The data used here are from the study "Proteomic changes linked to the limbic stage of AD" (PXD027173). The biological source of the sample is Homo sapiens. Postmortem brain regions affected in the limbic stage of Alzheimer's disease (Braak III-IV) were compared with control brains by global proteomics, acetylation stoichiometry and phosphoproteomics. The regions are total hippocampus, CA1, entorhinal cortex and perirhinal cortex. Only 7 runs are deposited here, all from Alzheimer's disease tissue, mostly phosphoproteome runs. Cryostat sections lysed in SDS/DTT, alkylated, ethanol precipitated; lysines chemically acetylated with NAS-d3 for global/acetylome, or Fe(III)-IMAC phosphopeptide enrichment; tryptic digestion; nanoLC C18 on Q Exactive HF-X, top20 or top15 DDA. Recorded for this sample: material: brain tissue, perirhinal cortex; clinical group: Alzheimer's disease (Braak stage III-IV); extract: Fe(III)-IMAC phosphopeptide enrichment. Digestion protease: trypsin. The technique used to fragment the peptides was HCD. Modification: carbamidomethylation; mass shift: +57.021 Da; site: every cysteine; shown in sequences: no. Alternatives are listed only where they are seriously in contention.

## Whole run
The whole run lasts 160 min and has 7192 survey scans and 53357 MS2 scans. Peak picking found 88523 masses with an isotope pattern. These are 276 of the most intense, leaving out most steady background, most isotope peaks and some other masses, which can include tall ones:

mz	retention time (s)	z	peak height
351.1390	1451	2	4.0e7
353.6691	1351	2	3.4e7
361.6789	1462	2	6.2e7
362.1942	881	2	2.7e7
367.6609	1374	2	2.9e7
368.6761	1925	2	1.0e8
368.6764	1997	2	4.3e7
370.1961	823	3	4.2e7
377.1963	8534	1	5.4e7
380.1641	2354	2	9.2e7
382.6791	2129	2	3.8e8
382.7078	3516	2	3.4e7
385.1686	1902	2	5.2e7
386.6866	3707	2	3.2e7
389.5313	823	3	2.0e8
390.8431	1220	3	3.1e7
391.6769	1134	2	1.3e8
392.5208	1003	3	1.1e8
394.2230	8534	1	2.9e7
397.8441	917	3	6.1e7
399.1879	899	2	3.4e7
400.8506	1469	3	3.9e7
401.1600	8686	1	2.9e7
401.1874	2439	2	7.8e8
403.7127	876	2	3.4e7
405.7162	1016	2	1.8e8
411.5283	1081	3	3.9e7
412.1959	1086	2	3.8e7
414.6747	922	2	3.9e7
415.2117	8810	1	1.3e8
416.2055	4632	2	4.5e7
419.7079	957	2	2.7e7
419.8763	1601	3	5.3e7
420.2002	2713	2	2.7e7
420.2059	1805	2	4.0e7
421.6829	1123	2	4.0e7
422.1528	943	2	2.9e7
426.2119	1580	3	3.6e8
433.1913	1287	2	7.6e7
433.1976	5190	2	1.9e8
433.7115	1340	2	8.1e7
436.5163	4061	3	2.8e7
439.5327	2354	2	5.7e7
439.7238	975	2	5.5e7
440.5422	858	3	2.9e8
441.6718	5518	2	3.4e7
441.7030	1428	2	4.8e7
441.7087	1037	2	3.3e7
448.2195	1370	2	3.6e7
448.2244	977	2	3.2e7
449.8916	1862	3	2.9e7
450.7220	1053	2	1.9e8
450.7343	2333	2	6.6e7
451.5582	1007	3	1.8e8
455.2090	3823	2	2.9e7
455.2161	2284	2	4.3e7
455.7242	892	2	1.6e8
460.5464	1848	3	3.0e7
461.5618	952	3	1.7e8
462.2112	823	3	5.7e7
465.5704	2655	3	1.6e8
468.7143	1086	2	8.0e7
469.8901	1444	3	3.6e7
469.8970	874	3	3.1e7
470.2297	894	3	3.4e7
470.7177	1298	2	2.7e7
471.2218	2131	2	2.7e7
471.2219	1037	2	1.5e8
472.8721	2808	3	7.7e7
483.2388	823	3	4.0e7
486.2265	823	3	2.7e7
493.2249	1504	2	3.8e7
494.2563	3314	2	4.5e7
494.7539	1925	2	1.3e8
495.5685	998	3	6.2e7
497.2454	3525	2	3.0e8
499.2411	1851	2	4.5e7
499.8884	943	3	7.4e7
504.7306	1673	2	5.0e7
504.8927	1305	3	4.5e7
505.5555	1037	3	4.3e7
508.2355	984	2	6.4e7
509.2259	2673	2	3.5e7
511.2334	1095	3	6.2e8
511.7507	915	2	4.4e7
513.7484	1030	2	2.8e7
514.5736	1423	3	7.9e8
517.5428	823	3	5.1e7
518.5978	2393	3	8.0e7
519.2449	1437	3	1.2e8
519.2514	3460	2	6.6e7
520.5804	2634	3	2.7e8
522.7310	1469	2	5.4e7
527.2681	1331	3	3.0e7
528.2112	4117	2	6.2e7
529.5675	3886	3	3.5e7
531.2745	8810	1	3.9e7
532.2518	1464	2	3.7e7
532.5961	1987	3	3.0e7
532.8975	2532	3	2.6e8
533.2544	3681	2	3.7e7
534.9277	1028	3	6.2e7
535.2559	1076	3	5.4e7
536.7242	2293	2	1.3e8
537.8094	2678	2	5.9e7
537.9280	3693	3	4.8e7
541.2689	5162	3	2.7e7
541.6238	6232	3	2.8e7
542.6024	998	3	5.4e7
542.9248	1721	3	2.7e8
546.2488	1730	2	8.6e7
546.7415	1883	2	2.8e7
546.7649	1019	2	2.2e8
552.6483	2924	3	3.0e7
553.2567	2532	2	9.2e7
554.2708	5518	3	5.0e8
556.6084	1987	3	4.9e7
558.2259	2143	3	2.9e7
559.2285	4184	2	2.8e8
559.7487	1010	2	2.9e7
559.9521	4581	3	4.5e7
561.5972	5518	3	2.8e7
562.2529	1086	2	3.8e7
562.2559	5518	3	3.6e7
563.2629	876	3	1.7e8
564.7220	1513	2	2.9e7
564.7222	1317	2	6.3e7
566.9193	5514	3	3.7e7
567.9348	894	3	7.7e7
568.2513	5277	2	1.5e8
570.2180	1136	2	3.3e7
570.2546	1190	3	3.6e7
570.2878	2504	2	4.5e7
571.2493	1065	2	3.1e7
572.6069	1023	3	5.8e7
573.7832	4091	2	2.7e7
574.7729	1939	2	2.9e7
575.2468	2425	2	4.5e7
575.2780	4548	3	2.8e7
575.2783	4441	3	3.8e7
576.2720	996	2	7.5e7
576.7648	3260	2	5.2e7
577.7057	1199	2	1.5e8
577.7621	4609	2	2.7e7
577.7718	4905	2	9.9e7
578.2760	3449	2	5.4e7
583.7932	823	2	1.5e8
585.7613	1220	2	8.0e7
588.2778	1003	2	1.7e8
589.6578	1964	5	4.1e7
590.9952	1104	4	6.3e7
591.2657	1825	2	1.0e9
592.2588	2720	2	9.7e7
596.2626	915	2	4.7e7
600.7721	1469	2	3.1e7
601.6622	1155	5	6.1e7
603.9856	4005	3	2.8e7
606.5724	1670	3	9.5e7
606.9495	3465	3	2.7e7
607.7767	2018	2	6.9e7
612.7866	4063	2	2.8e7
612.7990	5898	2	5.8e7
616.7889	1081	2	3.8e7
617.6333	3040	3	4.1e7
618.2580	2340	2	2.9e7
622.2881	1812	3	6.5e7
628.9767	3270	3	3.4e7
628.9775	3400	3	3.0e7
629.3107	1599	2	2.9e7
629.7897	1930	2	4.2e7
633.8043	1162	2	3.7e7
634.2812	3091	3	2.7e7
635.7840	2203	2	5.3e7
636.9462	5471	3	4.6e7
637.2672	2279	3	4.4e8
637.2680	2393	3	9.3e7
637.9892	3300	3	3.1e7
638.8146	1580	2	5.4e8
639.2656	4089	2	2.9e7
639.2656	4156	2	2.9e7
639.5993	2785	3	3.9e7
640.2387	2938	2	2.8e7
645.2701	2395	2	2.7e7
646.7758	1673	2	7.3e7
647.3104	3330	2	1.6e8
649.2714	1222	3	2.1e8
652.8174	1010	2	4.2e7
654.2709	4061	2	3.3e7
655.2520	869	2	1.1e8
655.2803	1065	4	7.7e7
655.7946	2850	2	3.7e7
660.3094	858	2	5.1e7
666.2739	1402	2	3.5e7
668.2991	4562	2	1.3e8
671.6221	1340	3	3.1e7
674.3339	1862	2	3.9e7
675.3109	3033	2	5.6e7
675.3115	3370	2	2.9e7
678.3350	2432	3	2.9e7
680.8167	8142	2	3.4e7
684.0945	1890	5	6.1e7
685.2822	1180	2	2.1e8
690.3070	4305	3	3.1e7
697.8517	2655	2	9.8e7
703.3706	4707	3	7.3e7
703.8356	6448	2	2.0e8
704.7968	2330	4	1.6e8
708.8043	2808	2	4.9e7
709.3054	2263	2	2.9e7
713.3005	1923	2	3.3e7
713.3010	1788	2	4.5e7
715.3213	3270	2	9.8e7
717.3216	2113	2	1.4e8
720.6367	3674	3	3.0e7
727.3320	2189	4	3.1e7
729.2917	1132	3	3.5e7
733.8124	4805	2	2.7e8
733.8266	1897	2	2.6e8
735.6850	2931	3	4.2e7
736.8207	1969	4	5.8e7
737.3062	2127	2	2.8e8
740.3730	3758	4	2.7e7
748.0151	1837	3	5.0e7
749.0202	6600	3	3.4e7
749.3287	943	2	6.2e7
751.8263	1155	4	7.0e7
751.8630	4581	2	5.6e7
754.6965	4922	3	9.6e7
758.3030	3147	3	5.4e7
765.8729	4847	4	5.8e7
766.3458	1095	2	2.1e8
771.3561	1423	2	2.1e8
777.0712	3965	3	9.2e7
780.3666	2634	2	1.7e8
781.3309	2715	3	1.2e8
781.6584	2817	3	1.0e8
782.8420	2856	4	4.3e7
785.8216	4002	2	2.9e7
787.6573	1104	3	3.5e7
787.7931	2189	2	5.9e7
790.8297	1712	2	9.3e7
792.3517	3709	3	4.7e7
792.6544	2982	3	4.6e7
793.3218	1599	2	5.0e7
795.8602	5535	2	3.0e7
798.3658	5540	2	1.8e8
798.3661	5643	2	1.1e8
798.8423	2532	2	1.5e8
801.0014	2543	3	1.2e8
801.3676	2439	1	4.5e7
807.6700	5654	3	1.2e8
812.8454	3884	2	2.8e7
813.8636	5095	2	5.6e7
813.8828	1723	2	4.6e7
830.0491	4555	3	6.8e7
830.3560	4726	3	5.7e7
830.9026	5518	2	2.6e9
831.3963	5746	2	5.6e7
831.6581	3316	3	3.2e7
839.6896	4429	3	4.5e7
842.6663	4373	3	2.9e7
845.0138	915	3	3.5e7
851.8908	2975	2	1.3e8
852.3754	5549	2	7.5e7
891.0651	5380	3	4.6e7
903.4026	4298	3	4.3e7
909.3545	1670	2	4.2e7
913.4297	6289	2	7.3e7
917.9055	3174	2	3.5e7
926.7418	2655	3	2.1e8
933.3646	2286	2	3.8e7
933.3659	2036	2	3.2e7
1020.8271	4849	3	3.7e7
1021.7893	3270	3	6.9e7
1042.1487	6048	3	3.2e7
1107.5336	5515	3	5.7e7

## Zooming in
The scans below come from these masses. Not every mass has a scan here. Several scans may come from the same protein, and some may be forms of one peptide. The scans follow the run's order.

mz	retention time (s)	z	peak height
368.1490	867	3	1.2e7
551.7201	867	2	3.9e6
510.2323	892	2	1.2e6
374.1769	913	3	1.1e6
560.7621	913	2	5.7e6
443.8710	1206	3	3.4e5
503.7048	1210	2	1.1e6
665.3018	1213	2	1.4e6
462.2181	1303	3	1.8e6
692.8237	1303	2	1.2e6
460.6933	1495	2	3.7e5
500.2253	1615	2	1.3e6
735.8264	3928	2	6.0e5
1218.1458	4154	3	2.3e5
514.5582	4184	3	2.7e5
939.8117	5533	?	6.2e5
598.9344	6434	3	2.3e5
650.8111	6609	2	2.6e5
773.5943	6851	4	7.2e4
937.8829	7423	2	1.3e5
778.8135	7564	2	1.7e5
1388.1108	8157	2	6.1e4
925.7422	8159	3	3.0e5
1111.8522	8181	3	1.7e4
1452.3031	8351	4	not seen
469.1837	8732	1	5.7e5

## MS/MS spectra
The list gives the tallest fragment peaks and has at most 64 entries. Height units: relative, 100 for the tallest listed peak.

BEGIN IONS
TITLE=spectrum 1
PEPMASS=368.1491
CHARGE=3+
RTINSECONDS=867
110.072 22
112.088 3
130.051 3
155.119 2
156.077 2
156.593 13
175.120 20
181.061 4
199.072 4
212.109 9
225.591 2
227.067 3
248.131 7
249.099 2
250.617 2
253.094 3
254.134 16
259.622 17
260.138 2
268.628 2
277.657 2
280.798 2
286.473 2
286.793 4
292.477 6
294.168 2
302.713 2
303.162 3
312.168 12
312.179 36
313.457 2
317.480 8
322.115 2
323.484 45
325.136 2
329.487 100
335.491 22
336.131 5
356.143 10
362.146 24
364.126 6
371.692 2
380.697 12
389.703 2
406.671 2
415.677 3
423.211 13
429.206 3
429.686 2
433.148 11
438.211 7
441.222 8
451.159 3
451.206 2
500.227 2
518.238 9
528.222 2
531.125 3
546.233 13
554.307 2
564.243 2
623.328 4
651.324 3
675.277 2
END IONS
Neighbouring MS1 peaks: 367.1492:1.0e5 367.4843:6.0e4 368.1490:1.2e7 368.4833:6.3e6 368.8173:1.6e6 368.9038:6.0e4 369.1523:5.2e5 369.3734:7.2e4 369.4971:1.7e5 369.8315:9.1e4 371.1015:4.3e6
Peaks accounted for: 175.120 (y1), 312.179 (y2), 156.593 (y2++), 441.222 (y3), 554.307 (y4), 277.657 (y4++), 429.686 (y6++), 286.793 (y6+++), 325.136 (y7+++), 294.168 (y2-H2O), 423.211 (y3-H2O), 212.109 (y3-H2O++), 623.328 (y5-H3PO4), 312.168 (y5-H3PO4++), 380.697 (y6-H3PO4++), 438.211 (y7-H3PO4++), 227.067 (b2-H2O), 364.126 (b3-H2O), 451.159 (b4-H3PO4), 531.125 (b4-H2O), 564.243 (b5-H3PO4), 415.677 (b7-H3PO4++), 335.491 (parent-H3PO4+++), 362.146 (parent-H2O+++), 253.094 (int DH), 110.072 (Imm-H), 112.088 (Imm-R-NH3)
What it could be:
1. EDHS[Phospho]LEHR - 99%
Protein: Gamma-aminobutyric acid receptor-associated protein-like 2 (GABARAPL2, P60520)

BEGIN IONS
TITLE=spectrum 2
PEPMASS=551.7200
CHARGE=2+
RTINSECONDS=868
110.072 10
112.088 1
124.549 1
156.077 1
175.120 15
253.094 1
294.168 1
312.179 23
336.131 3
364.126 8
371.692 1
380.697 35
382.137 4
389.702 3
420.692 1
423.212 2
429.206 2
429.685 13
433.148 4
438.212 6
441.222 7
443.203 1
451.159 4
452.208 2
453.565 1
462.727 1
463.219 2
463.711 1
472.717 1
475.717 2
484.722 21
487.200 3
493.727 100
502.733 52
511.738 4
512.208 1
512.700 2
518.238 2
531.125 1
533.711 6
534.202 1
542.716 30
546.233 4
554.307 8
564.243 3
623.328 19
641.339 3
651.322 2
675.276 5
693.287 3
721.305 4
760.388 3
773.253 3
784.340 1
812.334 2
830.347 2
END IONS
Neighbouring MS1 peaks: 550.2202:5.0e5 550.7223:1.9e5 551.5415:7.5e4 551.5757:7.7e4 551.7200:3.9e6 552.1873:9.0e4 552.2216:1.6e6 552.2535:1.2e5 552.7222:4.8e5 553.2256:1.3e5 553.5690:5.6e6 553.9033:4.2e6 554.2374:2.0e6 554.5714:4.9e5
The same neutral mass as scan 1, at another charge and at about the same time. The peaks in common include scan 1's y1, y2, y3, y4 and y6++.
Peaks accounted for: 175.120 (y1), 312.179 (y2), 441.222 (y3), 554.307 (y4), 721.305 (y5), 429.685 (y6++), 487.200 (y7++), 382.137 (b3), 294.168 (y2-H2O), 423.212 (y3-H2O), 623.328 (y5-H3PO4), 760.388 (y6-H3PO4), 380.697 (y6-H3PO4++), 438.212 (y7-H3PO4++), 364.126 (b3-H2O), 451.159 (b4-H3PO4), 531.125 (b4-H2O), 564.243 (b5-H3PO4), 693.287 (b6-H3PO4), 773.253 (b6-H2O), 830.347 (b7-H3PO4), 502.733 (parent-H3PO4++), 542.716 (parent-H2O++), 253.094 (int DH), 110.072 (Imm-H), 112.088 (Imm-R-NH3)
What it could be:
1. EDHS[Phospho]LEHR - 99%
Protein: Gamma-aminobutyric acid receptor-associated protein-like 2 (GABARAPL2, P60520)

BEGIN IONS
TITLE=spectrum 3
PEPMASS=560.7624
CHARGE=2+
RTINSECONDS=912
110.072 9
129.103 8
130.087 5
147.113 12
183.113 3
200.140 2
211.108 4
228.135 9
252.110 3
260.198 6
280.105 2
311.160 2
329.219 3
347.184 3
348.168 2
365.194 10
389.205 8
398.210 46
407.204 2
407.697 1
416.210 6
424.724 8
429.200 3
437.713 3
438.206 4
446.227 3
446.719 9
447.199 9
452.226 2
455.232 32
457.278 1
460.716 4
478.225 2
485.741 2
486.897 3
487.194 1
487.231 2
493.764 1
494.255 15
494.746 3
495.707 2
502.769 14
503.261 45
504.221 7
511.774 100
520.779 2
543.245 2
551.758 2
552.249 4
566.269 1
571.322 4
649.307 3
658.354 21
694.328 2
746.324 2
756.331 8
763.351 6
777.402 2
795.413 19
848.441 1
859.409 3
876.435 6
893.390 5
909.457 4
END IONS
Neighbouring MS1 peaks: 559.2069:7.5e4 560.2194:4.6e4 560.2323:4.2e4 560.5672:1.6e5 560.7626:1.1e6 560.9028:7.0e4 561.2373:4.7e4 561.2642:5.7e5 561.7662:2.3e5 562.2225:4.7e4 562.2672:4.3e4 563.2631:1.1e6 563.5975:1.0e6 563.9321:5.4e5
Peaks accounted for: 147.113 (y1), 260.198 (y2), 756.331 (y6), 893.390 (y7), 447.199 (y7++), 504.221 (y8++), 228.135 (b2), 365.194 (b3), 452.226 (b4), 566.269 (b5), 694.328 (b6), 129.103 (y1-H2O), 130.087 (y1-NH3), 329.219 (y3-H3PO4), 457.278 (y4-H3PO4), 571.322 (y5-H3PO4), 658.354 (y6-H3PO4), 795.413 (y7-H3PO4), 398.210 (y7-H3PO4++), 909.457 (y8-H3PO4), 455.232 (y8-H3PO4++), 495.707 (y8-NH3++), 211.108 (b2-NH3), 347.184 (b3-H2O), 348.168 (b3-NH3), 763.351 (b7-H3PO4), 876.435 (b8-H3PO4), 200.140 (a2), 511.774 (parent-H3PO4++), 551.758 (parent-H2O++), 552.249 (parent-NH3++), 252.110 (int NH), 110.072 (Imm-H)
What it could be:
1. INHSNQS[Phospho]IK - 99%
Protein: Isoform 2 of Armadillo repeat-containing protein 10 (ARMC10, Q8N2F6-2) (or a close relative)

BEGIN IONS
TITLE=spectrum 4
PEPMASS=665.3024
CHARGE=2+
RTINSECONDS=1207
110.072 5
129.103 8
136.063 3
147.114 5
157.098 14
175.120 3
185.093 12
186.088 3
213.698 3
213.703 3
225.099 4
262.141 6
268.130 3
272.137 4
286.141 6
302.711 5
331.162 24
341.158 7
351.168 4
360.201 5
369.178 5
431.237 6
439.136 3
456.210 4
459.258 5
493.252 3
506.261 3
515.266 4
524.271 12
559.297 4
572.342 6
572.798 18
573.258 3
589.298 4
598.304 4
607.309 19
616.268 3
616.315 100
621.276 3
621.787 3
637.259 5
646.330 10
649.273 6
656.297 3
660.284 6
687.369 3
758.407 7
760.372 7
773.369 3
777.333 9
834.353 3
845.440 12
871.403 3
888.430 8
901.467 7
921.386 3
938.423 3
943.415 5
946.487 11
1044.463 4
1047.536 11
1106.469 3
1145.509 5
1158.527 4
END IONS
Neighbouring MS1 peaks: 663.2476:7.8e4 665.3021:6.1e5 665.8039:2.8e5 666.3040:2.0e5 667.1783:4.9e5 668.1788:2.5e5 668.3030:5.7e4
Peaks accounted for: 147.114 (y1), 262.141 (y2), 943.415 (y8), 1044.463 (y9), 1145.509 (y10), 573.258 (y10++), 621.787 (y11++), 185.093 (b2), 286.141 (b3), 660.284 (b7), 773.369 (b8), 901.467 (b9), 129.103 (y1-H2O), 331.162 (y3-H3PO4), 459.258 (y4-H3PO4), 572.342 (y5-H3PO4), 687.369 (y6-H3PO4), 758.407 (y7-H3PO4), 845.440 (y8-H3PO4), 946.487 (y9-H3PO4), 1047.536 (y10-H3PO4), 524.271 (y10-H3PO4++), 572.798 (y11-H3PO4++), 268.130 (b3-H2O), 369.178 (b4-H2O), 456.210 (b5-H2O), 157.098 (a2), 616.315 (parent-H3PO4++), 656.297 (parent-H2O++)
What it could be:
1. SPTTSADLKS[Phospho]DK - 99%
Protein: Breast carcinoma-amplified sequence 1 (BCAS1, O75363)

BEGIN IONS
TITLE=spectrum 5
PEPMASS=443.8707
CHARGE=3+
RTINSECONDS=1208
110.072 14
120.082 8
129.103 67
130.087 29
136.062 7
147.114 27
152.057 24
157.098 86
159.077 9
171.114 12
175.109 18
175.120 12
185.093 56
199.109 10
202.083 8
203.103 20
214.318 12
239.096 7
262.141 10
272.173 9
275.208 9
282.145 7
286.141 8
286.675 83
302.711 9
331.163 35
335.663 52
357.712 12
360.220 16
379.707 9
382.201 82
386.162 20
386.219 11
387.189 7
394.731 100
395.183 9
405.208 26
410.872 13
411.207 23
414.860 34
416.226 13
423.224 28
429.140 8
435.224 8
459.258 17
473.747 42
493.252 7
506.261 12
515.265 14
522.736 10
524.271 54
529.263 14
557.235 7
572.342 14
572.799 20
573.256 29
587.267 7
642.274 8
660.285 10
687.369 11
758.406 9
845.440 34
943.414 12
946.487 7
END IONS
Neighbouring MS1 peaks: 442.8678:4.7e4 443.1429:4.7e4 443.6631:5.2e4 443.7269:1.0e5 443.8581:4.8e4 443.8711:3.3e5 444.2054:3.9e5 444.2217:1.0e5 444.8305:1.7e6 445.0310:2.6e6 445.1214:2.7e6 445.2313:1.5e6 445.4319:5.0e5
Same neutral mass as scan 4, at another charge and at about the same time. The peaks in common include that scan's b2, b3, b7, y1, y2, y8 and y10++.
Peaks accounted for: 147.114 (y1), 262.141 (y2), 429.140 (y3), 557.235 (y4), 335.663 (y5++), 943.414 (y8), 522.736 (y9++), 573.256 (y10++), 414.860 (y11+++), 185.093 (b2), 286.141 (b3), 387.189 (b4), 660.285 (b7), 129.103 (y1-H2O), 130.087 (y1-NH3), 331.163 (y3-H3PO4), 459.258 (y4-H3PO4), 572.342 (y5-H3PO4), 286.675 (y5-H3PO4++), 687.369 (y6-H3PO4), 758.406 (y7-H3PO4), 379.707 (y7-H3PO4++), 845.440 (y8-H3PO4), 423.224 (y8-H3PO4++), 946.487 (y9-H3PO4), 473.747 (y9-H3PO4++), 524.271 (y10-H3PO4++), 572.799 (y11-H3PO4++), 642.274 (b7-H2O), 157.098 (a2), 159.077 (int SA), 171.114 (int PT-CO), 175.109 (int TT-CO), 199.109 (int PT), 203.103 (int TT)
What it could be:
1. SPTTSADLKS[Phospho]DK - 99%
Protein: Breast carcinoma-amplified sequence 1 (BCAS1, O75363)

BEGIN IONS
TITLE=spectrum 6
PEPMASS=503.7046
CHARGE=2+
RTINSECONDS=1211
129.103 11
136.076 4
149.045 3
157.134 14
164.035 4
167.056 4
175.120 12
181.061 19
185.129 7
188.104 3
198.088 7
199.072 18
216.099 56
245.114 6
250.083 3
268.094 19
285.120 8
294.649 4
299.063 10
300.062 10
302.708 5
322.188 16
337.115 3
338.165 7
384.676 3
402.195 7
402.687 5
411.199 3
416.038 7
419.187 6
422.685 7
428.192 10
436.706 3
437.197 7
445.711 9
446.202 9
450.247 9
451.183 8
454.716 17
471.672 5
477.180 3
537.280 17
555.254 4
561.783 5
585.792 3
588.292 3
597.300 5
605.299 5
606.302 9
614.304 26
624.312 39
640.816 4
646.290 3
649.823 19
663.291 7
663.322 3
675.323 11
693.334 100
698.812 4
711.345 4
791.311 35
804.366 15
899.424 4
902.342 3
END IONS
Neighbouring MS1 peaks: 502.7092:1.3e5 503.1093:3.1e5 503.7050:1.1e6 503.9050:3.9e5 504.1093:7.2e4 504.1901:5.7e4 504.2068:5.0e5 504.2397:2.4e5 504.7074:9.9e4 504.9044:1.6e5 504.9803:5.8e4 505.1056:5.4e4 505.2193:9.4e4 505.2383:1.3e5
Peaks accounted for: 175.120 (y1), 322.188 (y2), 450.247 (y3), 537.280 (y4), 624.312 (y5), 791.311 (y6), 216.099 (b2), 606.302 (y5-H2O), 693.334 (y6-H3PO4), 902.342 (y7-NH3), 411.199 (y7-H3PO4++), 451.183 (y7-H2O++), 198.088 (b2-H2O), 199.072 (b2-NH3), 285.120 (b3-H3PO4), 188.104 (a2), 454.716 (parent-H3PO4++)
What it could be:
1. SQS[Phospho]SSQFR - 98%
Protein: Serine/threonine-protein phosphatase 2A 56 kDa regulatory subunit epsilon isoform (PPP2R5E, Q16537)

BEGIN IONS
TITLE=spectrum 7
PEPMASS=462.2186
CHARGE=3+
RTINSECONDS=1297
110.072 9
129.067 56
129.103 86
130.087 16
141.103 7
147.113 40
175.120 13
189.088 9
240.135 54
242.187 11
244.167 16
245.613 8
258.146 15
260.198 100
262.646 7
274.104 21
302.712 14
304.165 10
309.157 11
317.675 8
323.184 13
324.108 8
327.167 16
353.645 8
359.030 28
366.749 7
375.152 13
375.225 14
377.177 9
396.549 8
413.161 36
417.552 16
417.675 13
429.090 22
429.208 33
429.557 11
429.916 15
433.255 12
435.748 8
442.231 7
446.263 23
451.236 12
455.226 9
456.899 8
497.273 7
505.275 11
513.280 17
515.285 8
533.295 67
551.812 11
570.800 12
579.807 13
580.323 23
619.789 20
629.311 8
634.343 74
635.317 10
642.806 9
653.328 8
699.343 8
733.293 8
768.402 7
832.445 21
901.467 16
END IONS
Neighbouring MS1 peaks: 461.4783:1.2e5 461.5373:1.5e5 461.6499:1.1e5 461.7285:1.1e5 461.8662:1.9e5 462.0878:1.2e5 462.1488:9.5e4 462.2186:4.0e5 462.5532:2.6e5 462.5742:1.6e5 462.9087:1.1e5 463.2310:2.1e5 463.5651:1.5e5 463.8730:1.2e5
Peaks accounted for: 147.113 (y1), 260.198 (y2), 375.225 (y3), 446.263 (y4), 533.295 (y5), 634.343 (y6), 317.675 (y6++), 832.445 (y8), 129.067 (b2), 129.103 (y1-H2O), 130.087 (y1-NH3), 242.187 (y2-H2O), 515.285 (y5-H2O), 258.146 (y5-H2O++), 901.467 (y9-H3PO4), 451.236 (y9-H3PO4++), 579.807 (y11-H3PO4++), 619.789 (y11-H2O++), 455.226 (b5-H3PO4), 653.328 (b7-H3PO4), 733.293 (b7-H2O), 327.167 (b7-H3PO4++), 417.675 (b8-H2O++), 429.557 (parent-H3PO4+++), 189.088 (int TS), 274.104 (int SAD), 375.152 (int TSAD)
What it could be:
1. GAEKS[Phospho]PTTSADLK - 99%
Protein: Breast carcinoma-amplified sequence 1 (BCAS1, O75363)

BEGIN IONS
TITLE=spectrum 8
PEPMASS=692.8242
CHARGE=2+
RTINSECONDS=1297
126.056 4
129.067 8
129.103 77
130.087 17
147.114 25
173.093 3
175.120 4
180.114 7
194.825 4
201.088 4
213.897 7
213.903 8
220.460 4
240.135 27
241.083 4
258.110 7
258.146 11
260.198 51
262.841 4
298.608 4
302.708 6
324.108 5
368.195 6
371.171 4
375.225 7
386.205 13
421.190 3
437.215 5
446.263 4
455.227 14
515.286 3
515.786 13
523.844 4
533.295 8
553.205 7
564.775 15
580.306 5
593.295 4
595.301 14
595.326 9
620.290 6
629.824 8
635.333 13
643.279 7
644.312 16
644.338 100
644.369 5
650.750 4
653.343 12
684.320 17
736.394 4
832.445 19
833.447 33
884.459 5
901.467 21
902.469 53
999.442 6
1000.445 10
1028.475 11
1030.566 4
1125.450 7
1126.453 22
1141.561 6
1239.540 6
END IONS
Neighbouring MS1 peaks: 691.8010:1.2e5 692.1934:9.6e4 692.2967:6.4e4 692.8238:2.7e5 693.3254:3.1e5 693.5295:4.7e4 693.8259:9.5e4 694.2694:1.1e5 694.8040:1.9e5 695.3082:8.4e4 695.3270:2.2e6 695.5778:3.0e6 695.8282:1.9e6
Same neutral mass as scan 7, in a different charge state and at about the same time. Shared peaks include scan 7's b2, y1, y2, y3, y4, y5 and y8.
Peaks accounted for: 147.114 (y1), 260.198 (y2), 375.225 (y3), 446.263 (y4), 533.295 (y5), 832.445 (y8), 999.442 (y9), 129.067 (b2), 258.110 (b3), 386.205 (b4), 553.205 (b5), 1125.450 (b11), 129.103 (y1-H2O), 130.087 (y1-NH3), 515.286 (y5-H2O), 901.467 (y9-H3PO4), 455.227 (b5-H3PO4)
What it could be:
1. GAEKS[Phospho]PTTSADLK - 99%
Protein: Breast carcinoma-amplified sequence 1 (BCAS1, O75363)

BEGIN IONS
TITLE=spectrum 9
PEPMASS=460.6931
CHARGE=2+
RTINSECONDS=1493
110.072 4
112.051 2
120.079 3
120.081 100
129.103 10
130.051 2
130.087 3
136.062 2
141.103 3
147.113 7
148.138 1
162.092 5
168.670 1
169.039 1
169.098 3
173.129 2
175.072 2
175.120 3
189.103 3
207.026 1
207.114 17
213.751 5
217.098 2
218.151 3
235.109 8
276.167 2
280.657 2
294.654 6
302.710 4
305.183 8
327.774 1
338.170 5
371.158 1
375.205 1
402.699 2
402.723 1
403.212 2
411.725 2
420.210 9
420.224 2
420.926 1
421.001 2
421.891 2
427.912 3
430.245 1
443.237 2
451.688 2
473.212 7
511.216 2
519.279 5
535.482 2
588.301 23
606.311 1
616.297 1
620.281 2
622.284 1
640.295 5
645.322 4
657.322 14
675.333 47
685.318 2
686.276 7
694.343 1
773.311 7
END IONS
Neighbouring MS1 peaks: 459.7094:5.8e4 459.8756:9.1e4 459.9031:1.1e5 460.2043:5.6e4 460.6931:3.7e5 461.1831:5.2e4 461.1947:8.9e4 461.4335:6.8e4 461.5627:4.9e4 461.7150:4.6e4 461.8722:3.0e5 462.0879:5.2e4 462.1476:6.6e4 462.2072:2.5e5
Peaks accounted for: 147.113 (y1), 218.151 (y2), 305.183 (y3), 420.210 (y4), 519.279 (y5), 686.276 (y6), 773.311 (y7), 235.109 (b2), 129.103 (y1-H2O), 130.087 (y1-NH3), 588.301 (y6-H3PO4), 294.654 (y6-H3PO4++), 675.333 (y7-H3PO4), 338.170 (y7-H3PO4++), 217.098 (b2-H2O), 207.114 (a2), 451.688 (parent-H2O++), 120.081 (Imm-F)
What it could be:
1. FSS[Phospho]VDSAK - 99%
Protein: E3 ubiquitin-protein ligase HECW1 (HECW1, Q76N89)

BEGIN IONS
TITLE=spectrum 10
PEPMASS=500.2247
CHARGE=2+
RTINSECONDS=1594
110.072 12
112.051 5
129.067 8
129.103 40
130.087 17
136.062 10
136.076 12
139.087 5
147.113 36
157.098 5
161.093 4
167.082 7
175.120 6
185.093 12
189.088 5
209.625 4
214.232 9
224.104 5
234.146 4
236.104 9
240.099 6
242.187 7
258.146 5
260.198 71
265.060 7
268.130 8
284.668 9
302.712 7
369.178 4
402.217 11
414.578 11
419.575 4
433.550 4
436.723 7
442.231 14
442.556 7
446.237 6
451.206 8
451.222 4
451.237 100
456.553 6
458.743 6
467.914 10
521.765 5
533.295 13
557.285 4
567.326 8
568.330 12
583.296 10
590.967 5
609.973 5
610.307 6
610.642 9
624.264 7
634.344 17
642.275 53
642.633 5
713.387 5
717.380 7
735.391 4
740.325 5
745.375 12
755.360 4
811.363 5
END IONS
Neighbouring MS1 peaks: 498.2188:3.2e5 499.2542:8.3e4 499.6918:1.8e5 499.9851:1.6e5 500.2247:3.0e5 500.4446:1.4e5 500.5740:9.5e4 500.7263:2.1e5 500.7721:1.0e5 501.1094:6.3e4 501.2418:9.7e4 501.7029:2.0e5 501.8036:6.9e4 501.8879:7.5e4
Relative to scan 8, the neutral mass is about 385.20 Da lighter. Shared peaks include that scan's y1, y2 and y5.
Peaks accounted for: 147.113 (y1), 260.198 (y2), 533.295 (y5), 634.344 (y6), 735.391 (y7), 265.060 (b2), 129.103 (y1-H2O), 130.087 (y1-NH3), 242.187 (y2-H2O), 258.146 (y5-H2O++), 717.380 (y7-H2O), 167.082 (b2-H3PO4), 268.130 (b3-H3PO4), 369.178 (b4-H3PO4), 642.275 (b7-H3PO4), 755.360 (b8-H3PO4), 451.237 (parent-H3PO4++), 161.093 (int TS-CO), 189.088 (int TS)
What it could be:
1. S[Phospho]PTTSADLK - 99%
Protein: Breast carcinoma-amplified sequence 1 (BCAS1, O75363)

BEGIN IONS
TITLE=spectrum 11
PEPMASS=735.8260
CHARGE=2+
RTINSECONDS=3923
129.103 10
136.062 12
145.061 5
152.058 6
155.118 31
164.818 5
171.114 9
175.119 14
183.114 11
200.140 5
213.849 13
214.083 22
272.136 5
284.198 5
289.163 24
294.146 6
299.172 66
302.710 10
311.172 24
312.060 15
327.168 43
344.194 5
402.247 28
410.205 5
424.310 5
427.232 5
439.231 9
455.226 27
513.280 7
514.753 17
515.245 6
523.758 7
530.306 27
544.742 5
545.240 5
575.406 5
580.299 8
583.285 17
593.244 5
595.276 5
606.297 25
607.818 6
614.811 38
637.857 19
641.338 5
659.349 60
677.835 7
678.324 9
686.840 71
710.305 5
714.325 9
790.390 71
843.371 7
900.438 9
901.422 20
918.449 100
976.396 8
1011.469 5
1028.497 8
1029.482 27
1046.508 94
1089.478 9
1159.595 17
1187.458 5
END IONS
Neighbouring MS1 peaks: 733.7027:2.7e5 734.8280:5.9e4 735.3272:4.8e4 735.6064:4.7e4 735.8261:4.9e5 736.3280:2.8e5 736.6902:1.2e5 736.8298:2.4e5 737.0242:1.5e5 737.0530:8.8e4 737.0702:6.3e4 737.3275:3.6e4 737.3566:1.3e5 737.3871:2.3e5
Peaks accounted for: 175.119 (y1), 289.163 (y2), 402.247 (y3), 530.306 (y4), 659.349 (y5), 790.390 (y6), 918.449 (y7), 1046.508 (y8), 523.758 (y8++), 1159.595 (y9), 580.299 (y9++), 145.061 (b2), 312.060 (b3), 272.136 (y2-NH3), 513.280 (y4-NH3), 641.338 (y5-H2O), 900.438 (y7-H2O), 901.422 (y7-NH3), 1028.497 (y8-H2O), 1029.482 (y8-NH3), 514.753 (y8-H2O++), 515.245 (y8-NH3++), 614.811 (y10-H3PO4++), 214.083 (b3-H3PO4), 327.168 (b4-H3PO4), 455.226 (b5-H3PO4), 583.285 (b6-H3PO4), 714.325 (b7-H3PO4), 843.371 (b8-H3PO4), 686.840 (parent-H3PO4++)
What it could be:
1. SGS[Phospho]IQQMEQLNR - 98%
Protein: E3 ubiquitin-protein ligase HECW1 (HECW1, Q76N89)

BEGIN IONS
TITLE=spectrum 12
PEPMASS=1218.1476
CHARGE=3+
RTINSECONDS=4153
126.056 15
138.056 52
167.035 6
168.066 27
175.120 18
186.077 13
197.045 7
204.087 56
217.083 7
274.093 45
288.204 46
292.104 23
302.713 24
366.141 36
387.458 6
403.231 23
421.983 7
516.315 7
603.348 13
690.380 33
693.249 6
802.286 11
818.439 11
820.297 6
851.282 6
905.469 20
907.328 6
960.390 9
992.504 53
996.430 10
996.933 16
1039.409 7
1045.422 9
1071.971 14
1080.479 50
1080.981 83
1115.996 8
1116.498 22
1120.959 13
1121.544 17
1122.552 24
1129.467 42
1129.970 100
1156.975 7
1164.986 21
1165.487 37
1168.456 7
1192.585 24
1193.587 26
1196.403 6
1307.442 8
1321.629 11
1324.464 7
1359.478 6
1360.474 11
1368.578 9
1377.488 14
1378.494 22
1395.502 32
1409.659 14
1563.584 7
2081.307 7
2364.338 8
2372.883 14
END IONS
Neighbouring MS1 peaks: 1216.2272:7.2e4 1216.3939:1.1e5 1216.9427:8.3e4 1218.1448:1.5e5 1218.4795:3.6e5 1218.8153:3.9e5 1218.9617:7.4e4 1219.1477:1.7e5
Peaks accounted for: 175.120 (y1), 288.204 (y2), 403.231 (y3), 516.315 (y4), 603.348 (y5), 690.380 (y6), 818.439 (y7), 905.469 (y8), 992.504 (y9), 1121.544 (y10), 1192.585 (y11), 1321.629 (y12), 1045.422 (y22++), 1129.467 (y24++), 1164.986 (y25++), 217.083 (b2), 820.297 (b8), 907.328 (b9), 1196.403 (b11), 1324.464 (b12), 1395.502 (b13), 1563.584 (b15), 996.430 (y22-H3PO4++), 1080.479 (y24-H3PO4++), 1120.959 (y24-NH3++), 1115.996 (y25-H3PO4++), 802.286 (b8-H2O), 1307.442 (b12-NH3), 1377.488 (b13-H2O), 996.933 (y22-H3PO4++ isotope), 1080.981 (y24-H3PO4++ isotope), 1129.970 (y24++ isotope), 1165.487 (y25++ isotope), 1193.587 (y11 isotope), 1378.494 (b13-H2O isotope)
What it could be:
1. SEEDSGSQSCEQAPAGGGGGGGSDS[Phospho]EAESSQSSLDLR - 55%
2. SEEDSGSQSCEQAPAGGGGGGGS[Phospho]DSEAESSQSSLDLR - 40%
The peaks do not settle the modification site.
Protein: E3 ubiquitin-protein ligase HECW1 (HECW1, Q76N89)

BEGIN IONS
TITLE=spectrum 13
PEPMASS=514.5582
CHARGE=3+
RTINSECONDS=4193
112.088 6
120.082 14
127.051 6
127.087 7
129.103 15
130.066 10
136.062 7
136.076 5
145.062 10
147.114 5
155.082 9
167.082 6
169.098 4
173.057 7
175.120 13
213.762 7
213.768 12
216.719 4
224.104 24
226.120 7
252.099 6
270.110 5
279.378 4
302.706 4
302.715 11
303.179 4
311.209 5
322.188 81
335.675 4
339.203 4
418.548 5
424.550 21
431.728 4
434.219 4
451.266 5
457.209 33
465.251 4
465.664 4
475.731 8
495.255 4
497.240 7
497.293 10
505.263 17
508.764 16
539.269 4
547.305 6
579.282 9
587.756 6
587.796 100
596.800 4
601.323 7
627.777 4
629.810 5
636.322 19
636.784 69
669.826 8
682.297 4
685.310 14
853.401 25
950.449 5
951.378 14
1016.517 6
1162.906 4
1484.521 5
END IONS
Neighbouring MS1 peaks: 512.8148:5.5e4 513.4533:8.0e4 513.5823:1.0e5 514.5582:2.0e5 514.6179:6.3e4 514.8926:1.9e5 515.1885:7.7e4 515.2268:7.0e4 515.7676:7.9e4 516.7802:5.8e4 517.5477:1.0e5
Peaks accounted for: 175.120 (y1), 322.188 (y2), 682.297 (y5), 636.784 (y10++), 685.310 (y11++), 457.209 (y11+++), 173.057 (b2), 270.110 (b3), 539.269 (y9-H3PO4++), 587.796 (y10-H3PO4++), 627.777 (y10-H2O++), 636.322 (y11-H3PO4++), 252.099 (b3-H2O), 145.062 (a2), 127.087 (int GP-CO), 155.082 (int GP), 112.088 (Imm-R-NH3), 120.082 (Imm-F)
What it could be:
1. DGPPLRGS[Phospho]NMDFR - 99%
Protein: Eukaryotic translation initiation factor 4H (EIF4H, Q15056)

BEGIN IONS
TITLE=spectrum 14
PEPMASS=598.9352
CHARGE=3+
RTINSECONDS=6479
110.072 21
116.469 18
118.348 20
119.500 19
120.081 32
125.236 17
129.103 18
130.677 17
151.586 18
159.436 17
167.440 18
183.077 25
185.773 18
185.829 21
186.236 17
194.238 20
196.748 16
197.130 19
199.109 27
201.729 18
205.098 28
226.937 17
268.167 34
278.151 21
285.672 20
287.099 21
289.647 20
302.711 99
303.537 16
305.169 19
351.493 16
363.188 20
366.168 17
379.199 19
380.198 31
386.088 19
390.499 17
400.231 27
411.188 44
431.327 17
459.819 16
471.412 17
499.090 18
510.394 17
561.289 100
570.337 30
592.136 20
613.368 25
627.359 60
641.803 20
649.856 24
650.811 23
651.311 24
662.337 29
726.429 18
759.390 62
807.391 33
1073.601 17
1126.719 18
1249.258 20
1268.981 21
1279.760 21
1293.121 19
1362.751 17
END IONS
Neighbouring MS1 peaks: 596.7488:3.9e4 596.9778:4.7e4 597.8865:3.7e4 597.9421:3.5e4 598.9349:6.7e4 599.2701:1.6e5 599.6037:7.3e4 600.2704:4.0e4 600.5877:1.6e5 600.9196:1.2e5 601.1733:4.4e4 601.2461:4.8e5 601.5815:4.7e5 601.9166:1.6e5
Peaks accounted for: 363.188 (y3), 561.289 (y5), 662.337 (y6), 759.390 (y7), 380.198 (y7++), 650.811 (y12++), 129.103 (y1-H2O), 641.803 (y12-H2O++), 183.077 (b2-H2O), 807.391 (b8-H3PO4), 411.188 (int PPTD), 651.311 (y12++ isotope)
What it could be:
1. [Acetyl]-SALT[Phospho]PPTDMPTPTTDK - 55%
2. [Acetyl]-S[Phospho]ALTPPTDMPTPTTDK - 25%
3. [Acetyl]-SALTPPT[Phospho]DMPTPTTDK - 10%
The peaks do not settle the modification site.
Protein: Protein RUFY3 (RUFY3, Q7L099)

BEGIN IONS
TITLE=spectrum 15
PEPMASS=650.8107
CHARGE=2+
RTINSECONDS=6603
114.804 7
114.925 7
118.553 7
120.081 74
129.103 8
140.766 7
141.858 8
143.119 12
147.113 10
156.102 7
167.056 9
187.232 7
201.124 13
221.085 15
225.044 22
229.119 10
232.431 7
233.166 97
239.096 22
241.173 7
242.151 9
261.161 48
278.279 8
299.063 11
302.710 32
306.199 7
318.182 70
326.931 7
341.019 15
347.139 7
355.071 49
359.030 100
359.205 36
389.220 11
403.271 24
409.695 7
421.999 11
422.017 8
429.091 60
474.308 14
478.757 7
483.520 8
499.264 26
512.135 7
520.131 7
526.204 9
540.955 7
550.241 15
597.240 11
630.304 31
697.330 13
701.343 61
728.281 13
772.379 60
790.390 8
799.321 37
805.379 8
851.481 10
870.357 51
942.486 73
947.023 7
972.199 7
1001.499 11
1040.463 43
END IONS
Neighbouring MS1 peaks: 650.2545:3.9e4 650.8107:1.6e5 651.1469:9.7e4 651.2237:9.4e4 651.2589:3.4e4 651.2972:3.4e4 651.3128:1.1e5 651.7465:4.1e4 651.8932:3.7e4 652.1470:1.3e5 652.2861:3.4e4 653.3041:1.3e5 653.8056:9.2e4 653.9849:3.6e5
Peaks accounted for: 359.205 (y3), 526.204 (y4), 597.240 (y5), 728.281 (y6), 799.321 (y7), 870.357 (y8), 1040.463 (y10), 261.161 (b2), 318.182 (b3), 499.264 (y5-H3PO4), 630.304 (y6-H3PO4), 701.343 (y7-H3PO4), 772.379 (y8-H3PO4), 942.486 (y10-H3PO4), 233.166 (a2), 242.151 (int GLA), 120.081 (Imm-F)
What it could be:
1. FLGLAAMAS[Phospho]PSR - 98%
Protein: E3 ubiquitin-protein ligase HECW1 (HECW1, Q76N89)

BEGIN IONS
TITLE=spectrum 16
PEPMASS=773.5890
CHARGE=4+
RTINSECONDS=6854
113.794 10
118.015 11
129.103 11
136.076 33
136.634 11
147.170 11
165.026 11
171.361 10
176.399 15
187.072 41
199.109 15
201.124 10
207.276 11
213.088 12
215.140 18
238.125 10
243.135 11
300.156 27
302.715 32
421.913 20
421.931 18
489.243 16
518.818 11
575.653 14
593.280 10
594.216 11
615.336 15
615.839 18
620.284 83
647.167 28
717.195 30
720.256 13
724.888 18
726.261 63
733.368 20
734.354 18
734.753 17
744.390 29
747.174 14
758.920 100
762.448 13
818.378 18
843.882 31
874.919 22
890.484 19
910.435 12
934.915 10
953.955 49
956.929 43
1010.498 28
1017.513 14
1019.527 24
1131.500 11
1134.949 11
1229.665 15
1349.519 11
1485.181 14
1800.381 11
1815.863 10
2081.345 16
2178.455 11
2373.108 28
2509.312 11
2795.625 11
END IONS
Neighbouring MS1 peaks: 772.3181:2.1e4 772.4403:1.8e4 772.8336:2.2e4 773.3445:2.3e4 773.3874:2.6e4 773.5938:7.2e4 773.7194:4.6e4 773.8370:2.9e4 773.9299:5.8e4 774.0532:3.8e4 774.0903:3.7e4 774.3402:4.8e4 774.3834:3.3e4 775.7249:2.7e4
Peaks accounted for: 489.243 (y4), 620.284 (y5), 733.368 (y6), 843.882 (y14++), 956.929 (y16++), 243.135 (b2), 215.140 (a2), 136.076 (Imm-Y)
What it could be:
1. ELDDISLT[Phospho]PDPEPTHEDPNYLMANER - 30%
2. ELDDIS[Phospho]LTPDPEPTHEDPNYLMANER - 25%
The peaks do not settle the modification site.
Protein: Protein RUFY3 (RUFY3, Q7L099), if the peptide is right

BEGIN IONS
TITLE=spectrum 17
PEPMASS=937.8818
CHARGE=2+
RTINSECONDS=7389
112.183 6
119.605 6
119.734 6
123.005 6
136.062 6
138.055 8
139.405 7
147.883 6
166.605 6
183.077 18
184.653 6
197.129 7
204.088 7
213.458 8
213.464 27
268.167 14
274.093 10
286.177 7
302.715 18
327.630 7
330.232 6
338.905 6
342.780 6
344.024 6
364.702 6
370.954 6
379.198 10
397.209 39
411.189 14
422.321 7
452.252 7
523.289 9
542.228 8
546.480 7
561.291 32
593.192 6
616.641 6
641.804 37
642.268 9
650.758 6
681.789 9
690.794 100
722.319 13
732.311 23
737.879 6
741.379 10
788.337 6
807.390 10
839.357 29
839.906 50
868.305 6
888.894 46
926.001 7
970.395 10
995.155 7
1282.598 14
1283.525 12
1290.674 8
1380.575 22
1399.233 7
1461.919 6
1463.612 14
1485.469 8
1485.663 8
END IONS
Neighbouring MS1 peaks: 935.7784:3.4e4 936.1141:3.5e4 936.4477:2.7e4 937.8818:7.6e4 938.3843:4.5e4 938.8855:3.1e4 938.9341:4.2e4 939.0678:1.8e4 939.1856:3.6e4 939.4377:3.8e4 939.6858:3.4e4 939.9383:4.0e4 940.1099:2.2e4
Peaks accounted for: 561.291 (y5), 839.357 (y7), 970.395 (y8), 1283.525 (y11), 642.268 (y11++), 1380.575 (y12), 690.794 (y12++), 741.379 (y7-H3PO4), 1282.598 (y12-H3PO4), 641.804 (y12-H3PO4++), 681.789 (y12-H2O++), 1463.612 (y13-H3PO4), 732.311 (y13-H3PO4++), 183.077 (b2-H2O), 397.209 (b4-H3PO4), 807.390 (b8-H3PO4), 286.177 (a3), 888.894 (parent-H3PO4++), 411.189 (int PPTD), 542.228 (int PPTDM)
What it could be:
1. [Acetyl]-SALT[Phospho]PPTDMPT[Phospho]PTTDK - 75%
2. [Acetyl]-S[Phospho]ALTPPTDMPT[Phospho]PTTDK - 15%
The peaks do not settle the modification site.
Protein: Protein RUFY3 (RUFY3, Q7L099)

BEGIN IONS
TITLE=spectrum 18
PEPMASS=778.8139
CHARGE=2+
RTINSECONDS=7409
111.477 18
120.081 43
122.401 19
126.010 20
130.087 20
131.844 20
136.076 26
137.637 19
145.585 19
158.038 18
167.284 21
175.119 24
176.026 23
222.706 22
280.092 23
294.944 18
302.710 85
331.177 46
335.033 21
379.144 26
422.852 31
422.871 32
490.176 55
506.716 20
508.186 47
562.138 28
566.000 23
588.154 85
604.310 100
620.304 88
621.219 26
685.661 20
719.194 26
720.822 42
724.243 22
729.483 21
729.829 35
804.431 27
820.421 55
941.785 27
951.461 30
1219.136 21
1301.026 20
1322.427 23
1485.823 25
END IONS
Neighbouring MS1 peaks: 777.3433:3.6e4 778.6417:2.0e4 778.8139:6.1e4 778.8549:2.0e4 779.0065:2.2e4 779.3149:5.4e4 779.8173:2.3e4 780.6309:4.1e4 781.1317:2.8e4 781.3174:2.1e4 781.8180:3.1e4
Peaks accounted for: no assignments
What it could be: no confident match

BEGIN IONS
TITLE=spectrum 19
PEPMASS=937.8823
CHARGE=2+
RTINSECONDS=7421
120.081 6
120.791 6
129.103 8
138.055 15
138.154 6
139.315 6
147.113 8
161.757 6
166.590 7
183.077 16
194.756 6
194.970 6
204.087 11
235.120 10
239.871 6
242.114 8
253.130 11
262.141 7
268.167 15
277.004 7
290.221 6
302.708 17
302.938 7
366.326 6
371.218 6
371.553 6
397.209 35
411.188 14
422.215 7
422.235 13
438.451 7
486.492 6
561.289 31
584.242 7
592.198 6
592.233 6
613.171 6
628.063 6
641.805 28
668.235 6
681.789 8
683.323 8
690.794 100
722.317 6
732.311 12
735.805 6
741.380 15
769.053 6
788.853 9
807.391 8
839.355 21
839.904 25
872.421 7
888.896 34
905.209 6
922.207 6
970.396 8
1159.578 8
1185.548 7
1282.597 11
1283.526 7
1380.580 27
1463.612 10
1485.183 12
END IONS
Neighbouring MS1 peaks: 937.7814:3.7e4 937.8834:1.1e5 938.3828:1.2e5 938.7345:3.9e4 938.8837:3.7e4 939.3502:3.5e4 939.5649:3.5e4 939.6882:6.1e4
Peaks accounted for: 147.113 (y1), 262.141 (y2), 561.289 (y5), 839.355 (y7), 970.396 (y8), 1283.526 (y11), 1380.580 (y12), 690.794 (y12++), 592.233 (b5), 129.103 (y1-H2O), 741.380 (y7-H3PO4), 872.421 (y8-H3PO4), 1185.548 (y11-H3PO4), 1282.597 (y12-H3PO4), 641.805 (y12-H3PO4++), 681.789 (y12-H2O++), 1463.612 (y13-H3PO4), 732.311 (y13-H3PO4++), 788.853 (y14-H3PO4++), 183.077 (b2-H2O), 397.209 (b4-H3PO4), 807.391 (b8-H3PO4), 888.896 (parent-H3PO4++), 411.188 (int PPTD)
What it could be:
1. [Acetyl]-SALT[Phospho]PPTDMPT[Phospho]PTTDK - 90%
2. [Acetyl]-S[Phospho]ALTPPTDMPT[Phospho]PTTDK - 5%
The peaks do not settle the modification site.
Protein: Protein RUFY3 (RUFY3, Q7L099)

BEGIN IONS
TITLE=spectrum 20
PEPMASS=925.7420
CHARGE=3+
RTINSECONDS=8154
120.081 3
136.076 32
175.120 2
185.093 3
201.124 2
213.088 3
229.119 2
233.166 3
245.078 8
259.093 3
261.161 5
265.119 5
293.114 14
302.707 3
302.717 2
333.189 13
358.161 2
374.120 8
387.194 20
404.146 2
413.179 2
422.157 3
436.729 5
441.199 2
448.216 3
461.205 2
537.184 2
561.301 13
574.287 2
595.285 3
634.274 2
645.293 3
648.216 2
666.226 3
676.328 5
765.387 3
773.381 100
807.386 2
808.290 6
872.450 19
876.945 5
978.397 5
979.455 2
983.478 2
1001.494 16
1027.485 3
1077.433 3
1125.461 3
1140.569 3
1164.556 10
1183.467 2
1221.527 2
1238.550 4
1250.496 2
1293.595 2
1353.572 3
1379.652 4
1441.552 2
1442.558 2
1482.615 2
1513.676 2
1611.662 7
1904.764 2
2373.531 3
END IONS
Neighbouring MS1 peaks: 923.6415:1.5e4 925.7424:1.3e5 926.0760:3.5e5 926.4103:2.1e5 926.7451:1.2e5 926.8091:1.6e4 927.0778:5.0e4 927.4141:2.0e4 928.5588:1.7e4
Peaks accounted for: 175.120 (y1), 333.189 (y3), 448.216 (y4), 561.301 (y5), 676.328 (y6), 773.381 (y7), 387.194 (y7++), 872.450 (y8), 436.729 (y8++), 1001.494 (y9), 1164.556 (y10), 1293.595 (y11), 978.397 (b9), 1125.461 (b10), 1238.550 (b11), 1353.572 (b12), 1482.615 (b13), 1611.662 (b14), 983.478 (y9-H2O), 765.387 (b8-H3PO4), 1027.485 (b10-H3PO4), 1140.569 (b11-H3PO4), 1221.527 (b11-NH3), 1513.676 (b14-H3PO4), 185.093 (int PS), 201.124 (int LD-CO), 213.088 (int PD), 229.119 (int LD), 233.166 (int FL-CO), 245.078 (int DE), 259.093 (int EE), 261.161 (int FL), 265.119 (int EY-CO), 293.114 (int EY), 358.161 (int LDE), 374.120 (int DEE), 404.146 (int EEY-H2O), 413.179 (int PSNN), 422.157 (int EEY), 441.199 (int EVPD), 537.184 (int DEEY), 120.081 (Imm-F), 136.076 (Imm-Y)
What it could be:
1. GLPSNNS[Phospho]LDFLDEEYEVPDLDGTR - 70%
2. GLPS[Phospho]NNSLDFLDEEYEVPDLDGTR - 30%
The peaks do not settle the modification site.
Protein: cGMP-dependent 3',5'-cyclic phosphodiesterase (PDE2A, O00408)

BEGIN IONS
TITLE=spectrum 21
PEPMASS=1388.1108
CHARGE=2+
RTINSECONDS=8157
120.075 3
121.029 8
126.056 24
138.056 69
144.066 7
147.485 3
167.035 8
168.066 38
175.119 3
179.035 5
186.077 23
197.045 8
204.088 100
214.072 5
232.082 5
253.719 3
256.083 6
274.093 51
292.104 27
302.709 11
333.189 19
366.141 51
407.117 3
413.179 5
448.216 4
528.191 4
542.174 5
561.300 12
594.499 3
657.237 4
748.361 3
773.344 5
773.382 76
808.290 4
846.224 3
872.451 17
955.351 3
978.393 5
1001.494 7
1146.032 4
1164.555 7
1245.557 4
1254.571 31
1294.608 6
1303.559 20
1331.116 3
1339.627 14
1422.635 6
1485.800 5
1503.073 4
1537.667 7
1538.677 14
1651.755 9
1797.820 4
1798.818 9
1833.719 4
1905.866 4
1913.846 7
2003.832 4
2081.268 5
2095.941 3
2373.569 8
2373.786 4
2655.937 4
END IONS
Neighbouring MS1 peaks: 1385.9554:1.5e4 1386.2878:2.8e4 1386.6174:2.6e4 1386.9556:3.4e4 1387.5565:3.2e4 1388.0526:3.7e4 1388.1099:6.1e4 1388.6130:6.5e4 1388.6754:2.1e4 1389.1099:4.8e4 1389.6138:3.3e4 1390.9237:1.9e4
Peaks accounted for: 175.119 (y1), 333.189 (y3), 448.216 (y4), 561.300 (y5), 773.382 (y7), 872.451 (y8), 1001.494 (y9), 1164.555 (y10), 1422.635 (y12), 1537.667 (y13), 1797.820 (y15), 978.393 (b9), 413.179 (int PSNN)
What it could be:
1. GLPSNNS[Phospho]LDFLDEEYEVPDLDGTR - 65%
2. GLPS[Phospho]NNSLDFLDEEYEVPDLDGTR - 20%
The peaks do not settle the modification site.
Protein: cGMP-dependent 3',5'-cyclic phosphodiesterase (PDE2A, O00408)

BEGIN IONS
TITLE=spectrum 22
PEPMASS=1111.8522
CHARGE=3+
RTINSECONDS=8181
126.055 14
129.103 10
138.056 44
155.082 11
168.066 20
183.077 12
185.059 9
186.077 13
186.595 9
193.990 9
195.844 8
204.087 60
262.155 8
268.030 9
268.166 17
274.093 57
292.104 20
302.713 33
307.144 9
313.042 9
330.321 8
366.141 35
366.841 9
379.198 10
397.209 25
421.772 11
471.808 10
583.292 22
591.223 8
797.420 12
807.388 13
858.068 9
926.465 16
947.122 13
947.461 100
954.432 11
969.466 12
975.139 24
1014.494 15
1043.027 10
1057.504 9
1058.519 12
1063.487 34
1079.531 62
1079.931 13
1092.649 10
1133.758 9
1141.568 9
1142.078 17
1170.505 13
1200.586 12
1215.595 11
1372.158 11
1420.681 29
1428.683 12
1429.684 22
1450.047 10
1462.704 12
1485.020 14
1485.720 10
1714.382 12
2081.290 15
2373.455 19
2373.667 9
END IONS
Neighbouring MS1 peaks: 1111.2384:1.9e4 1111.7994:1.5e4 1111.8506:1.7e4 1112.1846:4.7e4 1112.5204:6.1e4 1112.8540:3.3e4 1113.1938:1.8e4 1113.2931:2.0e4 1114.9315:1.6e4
Peaks accounted for: 307.144 (y2), 583.292 (y4), 797.420 (y6), 926.465 (y7), 1057.504 (y8), 1428.683 (y12), 1141.568 (y20++), 129.103 (y1-H2O), 183.077 (b2-H2O), 397.209 (b4-H3PO4), 807.388 (b8-H3PO4), 1142.078 (y20++ isotope)
What it could be:
1. [Acetyl]-SALT[Phospho]PPTDM[Oxidation]PTPTTDKITQAAMETIYLCK - 60%
2. [Acetyl]-S[Phospho]ALTPPTDM[Oxidation]PTPTTDKITQAAMETIYLCK - 25%
The peaks do not settle the modification site.
Protein: Protein RUFY3 (RUFY3, Q7L099)

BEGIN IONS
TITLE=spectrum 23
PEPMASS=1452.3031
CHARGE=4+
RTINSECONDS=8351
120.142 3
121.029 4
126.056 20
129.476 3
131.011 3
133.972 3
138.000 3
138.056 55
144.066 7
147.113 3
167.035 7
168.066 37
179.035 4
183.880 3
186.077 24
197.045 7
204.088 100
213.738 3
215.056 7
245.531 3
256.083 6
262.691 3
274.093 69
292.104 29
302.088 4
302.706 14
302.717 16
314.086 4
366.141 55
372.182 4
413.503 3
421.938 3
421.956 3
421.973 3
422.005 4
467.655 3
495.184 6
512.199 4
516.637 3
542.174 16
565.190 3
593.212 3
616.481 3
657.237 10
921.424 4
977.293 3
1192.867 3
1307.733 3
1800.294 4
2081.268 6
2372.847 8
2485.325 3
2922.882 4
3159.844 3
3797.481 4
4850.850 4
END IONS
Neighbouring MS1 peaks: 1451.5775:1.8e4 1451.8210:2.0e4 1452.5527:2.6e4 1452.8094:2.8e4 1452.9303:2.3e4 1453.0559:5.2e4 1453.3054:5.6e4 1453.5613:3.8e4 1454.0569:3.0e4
Peaks accounted for: no assignments
What it could be: not identified

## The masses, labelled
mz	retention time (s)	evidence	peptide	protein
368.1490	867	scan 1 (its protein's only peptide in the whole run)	EDHS[Phospho]LEHR	GABARAPL2 (rests on one peptide)
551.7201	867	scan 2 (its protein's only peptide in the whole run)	EDHS[Phospho]LEHR	GABARAPL2 (rests on one peptide)
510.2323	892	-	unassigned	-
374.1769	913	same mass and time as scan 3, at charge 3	INHSNQS[Phospho]IK	ARMC10 (or a close relative)
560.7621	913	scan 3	INHSNQS[Phospho]IK	ARMC10 (or a close relative)
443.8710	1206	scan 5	SPTTSADLKS[Phospho]DK	BCAS1
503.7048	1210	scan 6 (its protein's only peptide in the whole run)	SQS[Phospho]SSQFR	PPP2R5E (rests on one peptide)
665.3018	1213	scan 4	SPTTSADLKS[Phospho]DK	BCAS1
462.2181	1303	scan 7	GAEKS[Phospho]PTTSADLK	BCAS1
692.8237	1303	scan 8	GAEKS[Phospho]PTTSADLK	BCAS1
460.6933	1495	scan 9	FSS[Phospho]VDSAK	HECW1
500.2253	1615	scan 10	S[Phospho]PTTSADLK	BCAS1
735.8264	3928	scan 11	SGS[Phospho]IQQMEQLNR	HECW1
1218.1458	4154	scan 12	SEEDSGSQSCEQAPAGGGGGGGSDS[Phospho]EAESSQSSLDLR (site uncertain)	HECW1
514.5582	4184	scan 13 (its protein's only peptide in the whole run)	DGPPLRGS[Phospho]NMDFR	EIF4H (rests on one peptide)
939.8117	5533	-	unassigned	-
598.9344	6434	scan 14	[Acetyl]-SALT[Phospho]PPTDMPTPTTDK (site uncertain)	RUFY3
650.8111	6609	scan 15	FLGLAAMAS[Phospho]PSR	HECW1
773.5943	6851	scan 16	ELDDISLT[Phospho]PDPEPTHEDPNYLMANER (only a guess)	RUFY3, if the peptide is right
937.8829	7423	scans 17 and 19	[Acetyl]-SALT[Phospho]PPTDMPT[Phospho]PTTDK (site uncertain)	RUFY3
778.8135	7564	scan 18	unassigned	-
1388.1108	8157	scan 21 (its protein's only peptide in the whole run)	GLPSNNS[Phospho]LDFLDEEYEVPDLDGTR (site uncertain)	PDE2A (rests on one peptide)
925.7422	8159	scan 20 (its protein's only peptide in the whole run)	GLPSNNS[Phospho]LDFLDEEYEVPDLDGTR (site uncertain)	PDE2A (rests on one peptide)
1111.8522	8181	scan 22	[Acetyl]-SALT[Phospho]PPTDM[Oxidation]PTPTTDKITQAAMETIYLCK (site uncertain)	RUFY3
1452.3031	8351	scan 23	unassigned	-
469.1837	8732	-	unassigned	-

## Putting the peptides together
- Scans 4, 5, 7, 8 and 10: 3 peptides of Breast carcinoma-amplified sequence 1 (BCAS1, O75363). These scans cover residues 310-325 of its 584 residues.
- Scans 9, 11, 12 and 15: 4 peptides of E3 ubiquitin-protein ligase HECW1 (HECW1, Q76N89). These scans cover residues 16-27, 719-726, 872-883 and 897-933 of its 1606 residues.
- Scans 14, 17, 19 and 22: 2 peptides of Protein RUFY3 (RUFY3, Q7L099). These scans cover residues 2-30 of its 469 residues. Scan 16 may belong here too.